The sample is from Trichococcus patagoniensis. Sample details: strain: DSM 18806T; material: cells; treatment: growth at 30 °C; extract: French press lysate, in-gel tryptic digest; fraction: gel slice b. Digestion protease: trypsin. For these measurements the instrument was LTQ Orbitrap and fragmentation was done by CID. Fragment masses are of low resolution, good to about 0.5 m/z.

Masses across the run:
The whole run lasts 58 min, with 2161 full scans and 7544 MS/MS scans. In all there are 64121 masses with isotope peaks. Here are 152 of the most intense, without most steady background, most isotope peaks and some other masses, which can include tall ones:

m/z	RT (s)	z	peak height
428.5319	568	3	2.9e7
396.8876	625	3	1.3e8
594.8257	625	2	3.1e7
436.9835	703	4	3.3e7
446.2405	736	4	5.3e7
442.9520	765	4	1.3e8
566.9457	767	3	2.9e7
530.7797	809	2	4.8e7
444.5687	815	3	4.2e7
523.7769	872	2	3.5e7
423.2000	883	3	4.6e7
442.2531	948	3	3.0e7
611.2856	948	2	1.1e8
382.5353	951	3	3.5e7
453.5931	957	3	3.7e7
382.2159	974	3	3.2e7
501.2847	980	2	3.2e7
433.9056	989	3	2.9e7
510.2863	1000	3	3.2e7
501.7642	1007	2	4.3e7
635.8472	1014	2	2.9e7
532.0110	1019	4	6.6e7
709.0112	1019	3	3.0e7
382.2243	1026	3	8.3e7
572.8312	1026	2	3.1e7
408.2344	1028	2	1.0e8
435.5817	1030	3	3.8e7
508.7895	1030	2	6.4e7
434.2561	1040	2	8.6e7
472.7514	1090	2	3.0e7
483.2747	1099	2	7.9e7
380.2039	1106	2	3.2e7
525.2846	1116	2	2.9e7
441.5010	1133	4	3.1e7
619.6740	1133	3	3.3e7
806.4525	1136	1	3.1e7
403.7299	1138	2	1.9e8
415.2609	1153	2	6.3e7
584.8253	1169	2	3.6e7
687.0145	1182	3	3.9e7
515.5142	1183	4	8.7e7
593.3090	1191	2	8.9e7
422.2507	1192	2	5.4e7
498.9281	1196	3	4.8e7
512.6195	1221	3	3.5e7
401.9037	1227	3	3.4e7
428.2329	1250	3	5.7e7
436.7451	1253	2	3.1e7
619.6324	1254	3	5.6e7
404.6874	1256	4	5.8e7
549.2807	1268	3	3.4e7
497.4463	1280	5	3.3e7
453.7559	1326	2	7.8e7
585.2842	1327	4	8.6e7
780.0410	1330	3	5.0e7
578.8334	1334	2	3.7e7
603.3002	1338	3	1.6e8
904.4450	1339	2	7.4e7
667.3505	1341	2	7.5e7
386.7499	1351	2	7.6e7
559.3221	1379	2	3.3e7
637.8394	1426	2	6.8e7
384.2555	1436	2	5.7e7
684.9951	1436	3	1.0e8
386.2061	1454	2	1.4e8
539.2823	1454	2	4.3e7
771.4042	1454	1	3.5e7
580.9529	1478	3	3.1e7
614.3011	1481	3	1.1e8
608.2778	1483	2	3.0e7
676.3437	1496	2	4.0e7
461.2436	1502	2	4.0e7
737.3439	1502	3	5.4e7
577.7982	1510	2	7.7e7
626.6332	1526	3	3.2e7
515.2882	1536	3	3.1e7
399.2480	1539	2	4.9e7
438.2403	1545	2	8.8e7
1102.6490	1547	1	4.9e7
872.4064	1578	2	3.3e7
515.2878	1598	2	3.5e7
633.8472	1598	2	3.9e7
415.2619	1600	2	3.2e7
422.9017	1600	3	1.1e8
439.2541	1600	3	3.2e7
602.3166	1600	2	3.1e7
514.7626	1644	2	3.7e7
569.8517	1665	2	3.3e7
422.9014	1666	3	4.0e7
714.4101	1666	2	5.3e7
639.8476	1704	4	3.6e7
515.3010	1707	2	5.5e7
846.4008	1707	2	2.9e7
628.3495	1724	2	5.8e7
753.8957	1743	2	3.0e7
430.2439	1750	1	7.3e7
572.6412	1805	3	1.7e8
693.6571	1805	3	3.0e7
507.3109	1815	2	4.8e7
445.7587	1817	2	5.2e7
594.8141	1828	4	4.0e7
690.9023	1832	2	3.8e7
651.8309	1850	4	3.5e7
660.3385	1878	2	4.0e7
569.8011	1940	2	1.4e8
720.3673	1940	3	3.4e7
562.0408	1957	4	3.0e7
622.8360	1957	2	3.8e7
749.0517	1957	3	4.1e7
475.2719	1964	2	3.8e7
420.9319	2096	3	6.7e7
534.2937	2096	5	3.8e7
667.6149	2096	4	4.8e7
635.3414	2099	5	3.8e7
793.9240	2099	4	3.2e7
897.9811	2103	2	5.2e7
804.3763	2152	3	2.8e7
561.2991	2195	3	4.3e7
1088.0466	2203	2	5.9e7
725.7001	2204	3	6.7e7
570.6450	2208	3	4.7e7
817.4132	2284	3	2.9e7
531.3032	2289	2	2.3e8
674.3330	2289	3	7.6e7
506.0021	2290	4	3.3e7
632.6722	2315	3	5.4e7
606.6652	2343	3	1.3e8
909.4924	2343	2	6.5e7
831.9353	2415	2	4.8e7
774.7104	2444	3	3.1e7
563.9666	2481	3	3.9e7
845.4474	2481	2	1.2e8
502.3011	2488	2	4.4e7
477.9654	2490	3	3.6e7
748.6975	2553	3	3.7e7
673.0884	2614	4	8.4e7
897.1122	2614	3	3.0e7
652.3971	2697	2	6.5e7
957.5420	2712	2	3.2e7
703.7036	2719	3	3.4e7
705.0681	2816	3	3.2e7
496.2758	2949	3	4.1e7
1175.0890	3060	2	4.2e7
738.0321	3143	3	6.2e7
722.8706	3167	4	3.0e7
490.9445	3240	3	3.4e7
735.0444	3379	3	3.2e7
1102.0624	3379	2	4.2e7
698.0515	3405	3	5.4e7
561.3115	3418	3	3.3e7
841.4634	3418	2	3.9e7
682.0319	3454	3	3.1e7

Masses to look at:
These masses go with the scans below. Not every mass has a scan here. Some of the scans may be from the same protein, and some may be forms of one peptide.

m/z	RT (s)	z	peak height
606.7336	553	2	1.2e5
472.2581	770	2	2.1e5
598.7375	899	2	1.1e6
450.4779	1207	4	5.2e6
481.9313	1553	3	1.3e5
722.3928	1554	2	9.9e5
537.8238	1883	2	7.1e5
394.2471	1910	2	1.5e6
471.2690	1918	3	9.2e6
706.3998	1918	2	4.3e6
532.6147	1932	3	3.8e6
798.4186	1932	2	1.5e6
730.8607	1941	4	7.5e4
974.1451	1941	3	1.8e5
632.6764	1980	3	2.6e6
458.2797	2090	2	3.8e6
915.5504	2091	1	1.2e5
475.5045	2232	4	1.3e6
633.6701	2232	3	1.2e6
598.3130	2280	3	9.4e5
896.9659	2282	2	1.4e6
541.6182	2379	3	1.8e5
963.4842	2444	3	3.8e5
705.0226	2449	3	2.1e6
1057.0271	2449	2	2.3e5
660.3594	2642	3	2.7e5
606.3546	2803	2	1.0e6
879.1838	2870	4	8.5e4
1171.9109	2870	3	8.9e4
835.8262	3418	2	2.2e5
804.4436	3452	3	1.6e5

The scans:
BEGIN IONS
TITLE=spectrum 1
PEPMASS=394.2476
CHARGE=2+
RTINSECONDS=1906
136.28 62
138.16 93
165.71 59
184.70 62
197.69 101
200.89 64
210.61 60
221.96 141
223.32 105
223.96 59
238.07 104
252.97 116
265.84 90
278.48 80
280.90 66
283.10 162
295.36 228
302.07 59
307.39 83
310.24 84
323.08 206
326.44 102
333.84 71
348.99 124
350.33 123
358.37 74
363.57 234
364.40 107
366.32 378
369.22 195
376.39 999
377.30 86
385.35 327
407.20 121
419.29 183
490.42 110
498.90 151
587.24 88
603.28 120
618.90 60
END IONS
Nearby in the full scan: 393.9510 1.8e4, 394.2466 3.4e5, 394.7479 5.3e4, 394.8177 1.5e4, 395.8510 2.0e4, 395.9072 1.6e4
Hits: not identified

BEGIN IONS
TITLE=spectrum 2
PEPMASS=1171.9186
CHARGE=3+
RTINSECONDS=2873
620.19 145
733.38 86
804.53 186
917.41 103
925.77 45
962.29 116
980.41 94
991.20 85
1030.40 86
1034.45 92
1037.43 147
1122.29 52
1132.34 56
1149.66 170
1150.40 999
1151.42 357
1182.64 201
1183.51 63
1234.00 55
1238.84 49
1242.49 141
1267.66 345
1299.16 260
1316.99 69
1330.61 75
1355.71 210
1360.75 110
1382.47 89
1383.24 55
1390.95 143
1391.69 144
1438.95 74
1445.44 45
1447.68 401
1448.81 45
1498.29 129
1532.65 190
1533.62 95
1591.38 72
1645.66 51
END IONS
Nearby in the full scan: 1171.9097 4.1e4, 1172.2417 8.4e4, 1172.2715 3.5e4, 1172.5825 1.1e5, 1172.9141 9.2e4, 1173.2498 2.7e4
Hits: {"IHTELAESVGIPAENC[Carbamidomethyl]FISDNGEILALTADSAR": "confident"}
From: Ribonuclease J (rnj, A0A2T5IRA8)
Peak labels:
b11 1150.40
b14 or b27^2 1447.68
b11 13C 1151.42
y24^2 1267.66
b24^2 1299.16
b25^2 1355.71
y22^2 1182.64
y15 1532.65
y8 804.53
b21^2 1149.66
b10 1037.43
y6 620.19
b26^2 1390.95
b23^2 1242.49
b28^2 1498.29
y26^2 1360.75
y9 917.41
b9 980.41
y19^2 1034.45
y7 733.38
y10 1030.40
b18^2 991.20
y13 1330.61
b30^2 1591.38
y25^2 1316.99
y16 1645.66
y23^2 1238.84
b17-18^2 925.77

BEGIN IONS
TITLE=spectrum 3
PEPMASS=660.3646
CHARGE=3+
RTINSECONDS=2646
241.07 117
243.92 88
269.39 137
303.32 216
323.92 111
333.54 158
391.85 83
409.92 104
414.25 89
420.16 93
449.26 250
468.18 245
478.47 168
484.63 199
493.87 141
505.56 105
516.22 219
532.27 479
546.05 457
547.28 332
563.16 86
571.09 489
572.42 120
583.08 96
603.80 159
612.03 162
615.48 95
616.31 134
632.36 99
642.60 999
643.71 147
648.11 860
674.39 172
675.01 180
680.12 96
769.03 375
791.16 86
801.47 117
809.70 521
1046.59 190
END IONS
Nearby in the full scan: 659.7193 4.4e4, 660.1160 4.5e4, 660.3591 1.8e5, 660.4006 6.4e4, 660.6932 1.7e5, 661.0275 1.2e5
Hits: not identified

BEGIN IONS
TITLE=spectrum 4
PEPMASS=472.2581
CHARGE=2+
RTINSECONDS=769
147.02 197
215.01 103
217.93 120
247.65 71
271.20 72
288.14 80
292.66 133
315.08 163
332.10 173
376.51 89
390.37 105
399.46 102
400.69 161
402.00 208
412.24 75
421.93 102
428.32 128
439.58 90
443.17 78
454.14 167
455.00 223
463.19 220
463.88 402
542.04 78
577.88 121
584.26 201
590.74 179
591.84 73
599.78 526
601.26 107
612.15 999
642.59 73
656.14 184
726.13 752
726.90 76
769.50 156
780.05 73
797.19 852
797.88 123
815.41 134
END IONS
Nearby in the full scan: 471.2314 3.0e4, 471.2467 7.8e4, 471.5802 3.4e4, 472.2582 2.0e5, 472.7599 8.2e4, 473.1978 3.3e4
Hits: {"MRNPINAK": "fairly confident"}
From: Aminotransferase (C8U37_103100, A0A2T5IPG3)
Peak labels:
b5 612.15
b7 797.19
b6 726.13
prec-18^2 463.19
b3 402.00
y1 147.02
y6 656.14
y3 332.10
y3-17 315.08
y2 217.93
b2 288.14
y5 542.04
b7-17 780.05

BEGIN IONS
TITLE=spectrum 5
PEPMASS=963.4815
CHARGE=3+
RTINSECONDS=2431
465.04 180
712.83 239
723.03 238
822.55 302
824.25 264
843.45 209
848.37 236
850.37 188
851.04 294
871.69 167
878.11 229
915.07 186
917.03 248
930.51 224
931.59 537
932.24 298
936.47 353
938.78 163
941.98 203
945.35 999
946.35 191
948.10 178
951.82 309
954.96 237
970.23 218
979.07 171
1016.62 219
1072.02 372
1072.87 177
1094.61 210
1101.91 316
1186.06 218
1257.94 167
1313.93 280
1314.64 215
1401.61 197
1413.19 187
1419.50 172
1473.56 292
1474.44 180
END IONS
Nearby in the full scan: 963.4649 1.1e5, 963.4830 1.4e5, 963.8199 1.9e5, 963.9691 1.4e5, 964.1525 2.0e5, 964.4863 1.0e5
Hits: {"ELNSLPADKVLIMC[Carbamidomethyl]TGSQGEPMAALSR": "fairly confident"}
From: Ribonuclease J (rnj, A0A2T5IRA8)
Peak labels:
y9 931.59
b13^2 712.83
b25^2 or y25-18^2 1314.64
b15^2 843.45
b24^2 or y24-18^2 1257.94

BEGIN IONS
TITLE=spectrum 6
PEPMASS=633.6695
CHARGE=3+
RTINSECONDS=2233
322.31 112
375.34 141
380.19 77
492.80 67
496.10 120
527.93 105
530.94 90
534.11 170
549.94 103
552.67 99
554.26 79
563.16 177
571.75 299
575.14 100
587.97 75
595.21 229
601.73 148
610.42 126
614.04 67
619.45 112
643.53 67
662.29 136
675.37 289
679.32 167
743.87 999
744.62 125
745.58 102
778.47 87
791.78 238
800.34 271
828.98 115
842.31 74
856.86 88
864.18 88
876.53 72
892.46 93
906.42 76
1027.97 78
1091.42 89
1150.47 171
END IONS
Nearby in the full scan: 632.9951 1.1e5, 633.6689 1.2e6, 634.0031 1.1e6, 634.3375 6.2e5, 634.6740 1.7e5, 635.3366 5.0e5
Hits: {"DAILHEINEDSVIKFR": "confident"}
From: Ribonuclease J (rnj, A0A2T5IRA8)
Peak labels:
y12^2 743.87
y14^3 571.75
y11^2 675.37
y13^2 800.34
y4 563.16
b10 1150.47
y13^3 534.11
b6 679.32
y6^2 375.34
y5 662.29
y2 322.31
b11^2 619.45
y15^2 892.46
y14^2 856.86
y7 864.18
y9^2 554.26
b8 906.42

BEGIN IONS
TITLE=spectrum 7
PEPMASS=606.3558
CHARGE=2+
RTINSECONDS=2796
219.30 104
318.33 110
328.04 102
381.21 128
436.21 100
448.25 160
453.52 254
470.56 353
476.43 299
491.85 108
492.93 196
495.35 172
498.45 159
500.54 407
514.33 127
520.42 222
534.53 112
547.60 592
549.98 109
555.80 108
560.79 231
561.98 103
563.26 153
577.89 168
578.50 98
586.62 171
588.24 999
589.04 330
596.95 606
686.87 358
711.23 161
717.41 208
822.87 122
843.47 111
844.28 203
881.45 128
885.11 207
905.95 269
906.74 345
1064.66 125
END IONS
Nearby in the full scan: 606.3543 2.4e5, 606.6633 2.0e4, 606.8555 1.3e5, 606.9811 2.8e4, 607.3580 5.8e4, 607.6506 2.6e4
Hits: {"RPMIVPVIMGV": "leaning"}
From: Ribonuclease J (rnj, A0A2T5IRA8), if the peptide is right
Peak labels:
prec-18^2 596.95
b8 906.74
b4 498.45

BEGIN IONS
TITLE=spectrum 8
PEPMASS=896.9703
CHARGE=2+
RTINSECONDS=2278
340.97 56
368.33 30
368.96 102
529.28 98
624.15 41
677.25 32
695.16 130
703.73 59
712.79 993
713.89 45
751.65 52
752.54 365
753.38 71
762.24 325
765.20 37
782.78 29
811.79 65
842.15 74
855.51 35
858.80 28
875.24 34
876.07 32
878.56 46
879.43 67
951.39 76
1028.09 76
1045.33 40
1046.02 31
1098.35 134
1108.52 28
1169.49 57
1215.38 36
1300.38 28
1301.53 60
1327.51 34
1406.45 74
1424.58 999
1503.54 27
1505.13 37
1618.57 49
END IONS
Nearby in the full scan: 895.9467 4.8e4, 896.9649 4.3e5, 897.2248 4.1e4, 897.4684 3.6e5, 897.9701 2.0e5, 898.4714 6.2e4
Hits: {"VAVVPGTAFGESGEGFIR": "confident"}
From: Aminotransferase (C8U37_103100, A0A2T5IPG3)
Peak labels:
y14 1424.58
y14^2 712.79
y15^2 762.24
y10 1098.35
b8 695.16
b4 368.96
y9 951.39
b9 842.15
y14-18 1406.45
y16^2 811.79
b14 1301.53
y14-18^2 703.73
y11 1169.49
a4 340.97
b17 1618.57
b7 624.15
y7 765.20
y13 1327.51
b8-18 677.25

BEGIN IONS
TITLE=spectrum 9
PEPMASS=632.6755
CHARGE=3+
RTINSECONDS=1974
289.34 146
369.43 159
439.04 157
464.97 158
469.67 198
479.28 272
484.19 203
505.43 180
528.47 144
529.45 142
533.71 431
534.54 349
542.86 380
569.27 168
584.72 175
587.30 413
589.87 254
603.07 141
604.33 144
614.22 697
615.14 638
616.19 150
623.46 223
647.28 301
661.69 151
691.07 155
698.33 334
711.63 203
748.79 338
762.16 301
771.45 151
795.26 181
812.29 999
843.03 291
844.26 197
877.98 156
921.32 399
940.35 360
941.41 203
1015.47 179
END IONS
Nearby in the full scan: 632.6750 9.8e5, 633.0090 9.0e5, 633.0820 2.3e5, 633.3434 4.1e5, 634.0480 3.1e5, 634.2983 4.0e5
Hits: {"LKDTVTNAIQPYLYEK": "tentative"}
From: Ribonuclease J (rnj, A0A2T5IRA8), if the peptide is right
Peak labels:
y6 812.29
b10-18^2 533.71
b10^2 542.86
y7 940.35
y7 13C 941.41
b9-18^2 469.67
y6-17 795.26
y3 439.04

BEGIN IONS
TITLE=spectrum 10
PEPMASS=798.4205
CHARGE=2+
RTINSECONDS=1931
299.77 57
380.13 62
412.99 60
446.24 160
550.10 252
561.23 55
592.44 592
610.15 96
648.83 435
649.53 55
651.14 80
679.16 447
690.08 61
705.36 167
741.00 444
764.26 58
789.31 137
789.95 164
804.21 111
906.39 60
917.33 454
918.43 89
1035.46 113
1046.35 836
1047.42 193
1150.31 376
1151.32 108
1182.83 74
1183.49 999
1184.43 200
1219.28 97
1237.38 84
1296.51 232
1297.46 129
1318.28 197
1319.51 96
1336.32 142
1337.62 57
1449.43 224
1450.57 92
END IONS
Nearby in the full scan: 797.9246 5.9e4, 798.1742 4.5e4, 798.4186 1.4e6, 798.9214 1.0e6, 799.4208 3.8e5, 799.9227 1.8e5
Relative to scan 6, this peptide measures about 303.16 Da lighter. Recurring here: scan 6's b6, b8 and b10. Moved by the same mass, divided by the ion's charge: that scan's y7 to 561.23 (y5 here), y12^2 to 592.44 (y10^2 here), y13^2 to 648.83 (y11^2 here), y14^2 to 705.36 (y12^2 here), y15^2 to 741.00 (y13^2 here).
Hits: {"DAILHEINEDSVIK": "confident"}
From: Ribonuclease J (rnj, A0A2T5IRA8)
Peak labels:
y10 1183.49
y9 1046.35
y10^2 592.44
y8 917.33
b6 679.16
y13^2 741.00
y11^2 648.83
b10 1150.31
b5 550.10
y11 1296.51
b13 1449.43
y10 13C 1184.43
y9 13C 1047.42
y12^2 705.36
y4 446.24
b12 1336.32
prec-18^2 789.31
y11 13C 1297.46
b9 1035.46
y7 804.21
b10 13C 1151.32
b13 13C 1450.57
y8 13C 918.43
b11 1237.38
a6 651.14
y6 690.08
b4 412.99
b8 906.39
a7 764.26
y5 561.23

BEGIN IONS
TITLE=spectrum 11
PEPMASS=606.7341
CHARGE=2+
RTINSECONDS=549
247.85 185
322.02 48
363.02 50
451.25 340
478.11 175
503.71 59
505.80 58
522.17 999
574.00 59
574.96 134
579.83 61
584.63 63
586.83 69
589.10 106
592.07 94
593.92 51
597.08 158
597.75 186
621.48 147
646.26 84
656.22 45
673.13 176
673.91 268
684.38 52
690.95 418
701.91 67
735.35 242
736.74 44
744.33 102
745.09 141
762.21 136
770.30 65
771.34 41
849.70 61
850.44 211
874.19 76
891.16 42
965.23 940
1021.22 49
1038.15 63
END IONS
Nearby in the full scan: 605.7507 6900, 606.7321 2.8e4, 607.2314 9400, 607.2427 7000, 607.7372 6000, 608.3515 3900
Hits: {"SC[Carbamidomethyl]DDNVAEM[Oxidation]R": "confident"}
From: Aminotransferase (C8U37_103100, A0A2T5IPG3)
Peak labels:
y4 522.17
y8 965.23
b6 690.95
y3 451.25
y6 735.35
y7 850.44
prec-18^2 597.75
b2 247.85
b6-18 673.13
b4 478.11
y5 621.48
b7-17 745.09
b7 762.21
b5-17 574.96
b7-18 744.33
b5 592.07
b8-17 874.19
b9 1038.15
b5-18 574.00
b3 363.02
b9-17 1021.22
y2 322.02
b8 891.16

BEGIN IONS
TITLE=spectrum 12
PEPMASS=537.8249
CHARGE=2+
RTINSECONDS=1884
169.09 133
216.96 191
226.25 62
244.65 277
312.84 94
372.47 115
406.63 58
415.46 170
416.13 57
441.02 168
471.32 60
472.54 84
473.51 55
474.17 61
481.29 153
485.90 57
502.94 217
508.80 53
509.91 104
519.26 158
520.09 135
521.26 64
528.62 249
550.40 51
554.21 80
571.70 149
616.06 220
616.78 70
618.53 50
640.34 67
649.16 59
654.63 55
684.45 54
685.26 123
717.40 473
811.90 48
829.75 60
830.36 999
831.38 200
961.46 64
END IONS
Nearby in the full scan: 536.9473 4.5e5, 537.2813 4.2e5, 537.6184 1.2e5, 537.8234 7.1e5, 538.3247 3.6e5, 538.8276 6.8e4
Hits: {"LMLTLMKPK": "confident"}
From: Ribonuclease J (rnj, A0A2T5IRA8)
Peak labels:
y7 830.36
y6 717.40
prec-18^2 528.62
y5 616.06
a2 216.96
b4-18 441.02
y8^2 481.29
b6-18 685.26
b5-18 554.21
y8 961.46

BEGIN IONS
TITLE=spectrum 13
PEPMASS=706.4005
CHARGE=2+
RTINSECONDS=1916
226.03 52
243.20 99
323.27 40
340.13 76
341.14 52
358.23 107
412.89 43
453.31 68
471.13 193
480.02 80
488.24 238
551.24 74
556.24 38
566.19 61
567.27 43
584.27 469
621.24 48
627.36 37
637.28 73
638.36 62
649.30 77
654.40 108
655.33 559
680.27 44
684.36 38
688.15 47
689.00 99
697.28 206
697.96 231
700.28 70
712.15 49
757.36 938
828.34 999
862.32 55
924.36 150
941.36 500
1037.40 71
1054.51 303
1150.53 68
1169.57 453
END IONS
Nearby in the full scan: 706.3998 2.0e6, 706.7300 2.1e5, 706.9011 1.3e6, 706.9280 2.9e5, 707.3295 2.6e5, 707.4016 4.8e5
Hits: {"NKDLLAGPDILSR": "confident"}
From: Ribonuclease J (rnj, A0A2T5IRA8)
Peak labels:
y8 828.34
y7 757.36
b6 655.33
y9 941.36
b5 584.27
y11 1169.57
y10 1054.51
y4 488.24
prec-18^2 697.28
b4 471.13
b9 924.36
b3 or y3-17 358.23
b2 243.20
y12^2 649.30
b3-18 340.13
b6-18 637.28
y6 700.28
b11 1150.53
b5-18 566.19
b2-17 226.03
b7 712.15
a7 684.36
a5 556.24
a6 627.36

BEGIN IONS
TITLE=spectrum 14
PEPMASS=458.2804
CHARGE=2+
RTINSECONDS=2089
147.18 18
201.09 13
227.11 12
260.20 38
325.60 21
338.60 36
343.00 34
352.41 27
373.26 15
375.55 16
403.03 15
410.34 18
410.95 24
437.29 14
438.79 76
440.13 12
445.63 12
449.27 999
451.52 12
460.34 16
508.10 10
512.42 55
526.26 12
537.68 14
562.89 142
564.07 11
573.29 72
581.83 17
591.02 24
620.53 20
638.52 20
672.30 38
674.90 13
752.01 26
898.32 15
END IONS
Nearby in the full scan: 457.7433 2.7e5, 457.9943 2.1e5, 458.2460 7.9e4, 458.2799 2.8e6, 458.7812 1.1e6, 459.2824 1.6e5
Hits: {"QDVISLLK": "confident"}
From: Ribonuclease J (rnj, A0A2T5IRA8)
Peak labels:
prec-18^2 449.27
y5 573.29
y6 672.30
y2 260.20
b3 343.00
b6-18 638.52

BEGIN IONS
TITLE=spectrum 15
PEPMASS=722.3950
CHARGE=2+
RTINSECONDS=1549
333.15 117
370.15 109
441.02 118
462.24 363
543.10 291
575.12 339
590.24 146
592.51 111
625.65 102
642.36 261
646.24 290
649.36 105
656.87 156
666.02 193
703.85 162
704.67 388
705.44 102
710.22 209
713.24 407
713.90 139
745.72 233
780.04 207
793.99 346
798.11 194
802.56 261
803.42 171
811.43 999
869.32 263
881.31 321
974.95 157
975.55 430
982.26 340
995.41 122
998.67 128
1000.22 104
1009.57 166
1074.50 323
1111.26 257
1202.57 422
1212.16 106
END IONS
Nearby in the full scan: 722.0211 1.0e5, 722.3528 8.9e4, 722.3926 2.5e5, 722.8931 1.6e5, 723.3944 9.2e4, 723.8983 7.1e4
Hits: {"LQQVTEVALETGR": "confident"}
From: Ribonuclease J (rnj, A0A2T5IRA8)
Peak labels:
y9 975.55
y11 1202.57
prec-18^2 713.24
y4 462.24
b9 982.26
y5 575.12
y10 1074.50
y6 646.24
b8 869.32
b10 1111.26
b7 798.11
y12^2 666.02
y3 333.15
b3 370.15

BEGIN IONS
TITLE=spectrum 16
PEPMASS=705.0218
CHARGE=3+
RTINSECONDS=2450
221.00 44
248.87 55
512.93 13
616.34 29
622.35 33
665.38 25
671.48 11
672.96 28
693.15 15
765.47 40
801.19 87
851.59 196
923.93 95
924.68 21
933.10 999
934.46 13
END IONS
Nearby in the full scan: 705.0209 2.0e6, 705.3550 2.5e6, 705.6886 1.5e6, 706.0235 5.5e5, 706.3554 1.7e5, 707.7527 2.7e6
Hits: {"TFYTANAGLAELRQEIC[Carbamidomethyl]R": "fairly confident"}
From: Aminotransferase (C8U37_103100, A0A2T5IPG3)
Peak labels:
y16^2 933.10
y15^2 851.59
y16-18^2 923.93
y14^2 801.19
a2 221.00
y13^2 765.47
y16^3 622.35
y11^2 672.96

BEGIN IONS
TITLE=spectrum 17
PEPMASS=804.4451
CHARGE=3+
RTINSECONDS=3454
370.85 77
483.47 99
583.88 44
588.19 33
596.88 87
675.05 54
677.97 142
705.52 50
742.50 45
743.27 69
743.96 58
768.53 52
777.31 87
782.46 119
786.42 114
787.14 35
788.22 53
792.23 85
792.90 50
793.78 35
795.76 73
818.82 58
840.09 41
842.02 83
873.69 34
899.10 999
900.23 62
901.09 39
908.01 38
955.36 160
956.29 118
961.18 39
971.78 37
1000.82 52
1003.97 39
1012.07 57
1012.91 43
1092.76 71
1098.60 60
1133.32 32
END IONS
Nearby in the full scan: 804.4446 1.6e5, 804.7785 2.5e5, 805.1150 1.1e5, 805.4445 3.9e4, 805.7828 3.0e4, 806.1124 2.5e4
Hits: {"ESGDLINEAQAIVRQDVISLLK": "fairly confident"}
From: Ribonuclease J (rnj, A0A2T5IRA8)
Peak labels:
y16^2 899.10
y17^2 955.36
y12^2 677.97
y14^2 777.31
y15^2 842.02
y18^2 1012.07

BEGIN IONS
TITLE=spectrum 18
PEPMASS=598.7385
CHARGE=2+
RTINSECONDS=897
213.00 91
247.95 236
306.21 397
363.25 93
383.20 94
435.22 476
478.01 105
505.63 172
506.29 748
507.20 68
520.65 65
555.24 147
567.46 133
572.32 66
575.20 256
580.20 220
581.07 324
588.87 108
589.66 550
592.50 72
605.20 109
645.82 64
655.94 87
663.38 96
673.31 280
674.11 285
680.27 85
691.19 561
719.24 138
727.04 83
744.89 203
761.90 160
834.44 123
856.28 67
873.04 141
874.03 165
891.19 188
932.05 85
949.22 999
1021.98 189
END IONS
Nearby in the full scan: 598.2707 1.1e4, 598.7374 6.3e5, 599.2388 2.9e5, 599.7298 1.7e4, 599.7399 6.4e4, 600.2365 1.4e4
Compared with scan 11, this peptide measures about 15.99 Da lighter. Shared peaks include that scan's b2, b4, b6 and b8. Moved by the same mass: scan 11's y2 to 306.21, y3 to 435.22, y4 to 506.29, y5 to 605.20, y6 to 719.24.
Hits: {"SC[Carbamidomethyl]DDNVAEMR": "confident"}
From: Aminotransferase (C8U37_103100, A0A2T5IPG3)
Peak labels:
y8 949.22
y4 506.29
b6 691.19
prec-18^2 589.66
y3 435.22
y2 306.21
b6-17 674.11
b2 247.95
b8 891.19
y9^2 555.24
y6 719.24
y7 834.44
y5 605.20
b4 478.01
y4 13C 507.20

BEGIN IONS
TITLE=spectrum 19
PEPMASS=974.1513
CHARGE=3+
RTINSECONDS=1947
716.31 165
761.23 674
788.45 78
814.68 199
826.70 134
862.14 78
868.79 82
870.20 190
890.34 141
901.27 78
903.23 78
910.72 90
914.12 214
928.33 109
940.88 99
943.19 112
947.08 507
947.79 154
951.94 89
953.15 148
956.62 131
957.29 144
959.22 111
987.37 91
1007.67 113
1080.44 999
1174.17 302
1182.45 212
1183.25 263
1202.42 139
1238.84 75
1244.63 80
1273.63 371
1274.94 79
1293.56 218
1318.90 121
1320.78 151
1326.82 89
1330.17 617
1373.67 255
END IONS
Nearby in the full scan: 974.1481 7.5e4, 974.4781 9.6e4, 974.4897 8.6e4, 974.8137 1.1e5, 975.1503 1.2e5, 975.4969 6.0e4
Hits: {"ELNSLPADKVLIM[Oxidation]C[Carbamidomethyl]TGSQGEPM[Oxidation]AALSR": "fairly confident"}
From: Ribonuclease J (rnj, A0A2T5IRA8)
Peak labels:
b20^2 1080.44
y7 761.23
b25^2 1330.17
y9 947.08
b24^2 1273.63
b26^2 1373.67
b12 1293.56
y22^2 1182.45
y15^2 814.68
y8 890.34
b22^2 or y12-17 1202.42
y23^3 826.70
b18^2 987.37
y23^2 1238.84

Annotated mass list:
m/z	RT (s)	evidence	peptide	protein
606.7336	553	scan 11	SC[Carbamidomethyl]DDNVAEM[Oxidation]R	Aminotransferase (A0A2T5IPG3)
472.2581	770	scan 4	MRNPINAK	Aminotransferase (A0A2T5IPG3)
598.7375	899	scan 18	SC[Carbamidomethyl]DDNVAEMR	Aminotransferase (A0A2T5IPG3)
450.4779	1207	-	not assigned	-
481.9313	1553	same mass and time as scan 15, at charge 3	LQQVTEVALETGR	rnj
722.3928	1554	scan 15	LQQVTEVALETGR	rnj
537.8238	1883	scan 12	LMLTLMKPK	rnj
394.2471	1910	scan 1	not assigned	-
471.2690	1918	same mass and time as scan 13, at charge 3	NKDLLAGPDILSR	rnj
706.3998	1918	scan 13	NKDLLAGPDILSR	rnj
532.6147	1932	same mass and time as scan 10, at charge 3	DAILHEINEDSVIK	rnj
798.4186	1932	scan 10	DAILHEINEDSVIK	rnj
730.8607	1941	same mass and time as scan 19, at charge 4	ELNSLPADKVLIM[Oxidation]C[Carbamidomethyl]TGSQGEPM[Oxidation]AALSR	rnj
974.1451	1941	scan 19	ELNSLPADKVLIM[Oxidation]C[Carbamidomethyl]TGSQGEPM[Oxidation]AALSR	rnj
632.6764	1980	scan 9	LKDTVTNAIQPYLYEK (uncertain)	rnj, if the peptide is right
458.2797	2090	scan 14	QDVISLLK	rnj
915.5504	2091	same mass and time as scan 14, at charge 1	QDVISLLK	rnj
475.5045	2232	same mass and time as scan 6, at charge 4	DAILHEINEDSVIKFR	rnj
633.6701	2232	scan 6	DAILHEINEDSVIKFR	rnj
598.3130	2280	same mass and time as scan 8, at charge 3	VAVVPGTAFGESGEGFIR	Aminotransferase (A0A2T5IPG3)
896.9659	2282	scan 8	VAVVPGTAFGESGEGFIR	Aminotransferase (A0A2T5IPG3)
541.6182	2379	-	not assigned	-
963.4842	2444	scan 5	ELNSLPADKVLIMC[Carbamidomethyl]TGSQGEPMAALSR	rnj
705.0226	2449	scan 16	TFYTANAGLAELRQEIC[Carbamidomethyl]R	Aminotransferase (A0A2T5IPG3)
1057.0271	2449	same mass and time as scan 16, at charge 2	TFYTANAGLAELRQEIC[Carbamidomethyl]R	Aminotransferase (A0A2T5IPG3)
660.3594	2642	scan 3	not assigned	-
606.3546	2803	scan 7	RPMIVPVIMGV (uncertain)	rnj, if the peptide is right
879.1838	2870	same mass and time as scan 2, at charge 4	IHTELAESVGIPAENC[Carbamidomethyl]FISDNGEILALTADSAR	rnj
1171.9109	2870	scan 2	IHTELAESVGIPAENC[Carbamidomethyl]FISDNGEILALTADSAR	rnj
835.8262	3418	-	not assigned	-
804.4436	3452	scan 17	ESGDLINEAQAIVRQDVISLLK	rnj

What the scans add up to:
- Scans 2, 5, 6, 10, 12, 13, 14, 15, 17 and 19: 9 peptides of Ribonuclease J (rnj, A0A2T5IRA8). These scans cover residues 117-132, 240-252, 286-312, 378-386, 400-432, 479-491 and 498-519 of its 558 residues. Scans 7 and 9 may belong here too.
- Scans 4, 8, 11, 16 and 18: 4 peptides of Aminotransferase (C8U37_103100, A0A2T5IPG3). These scans cover residues 1-8, 59-76, 281-290 and 344-361 of its 393 residues.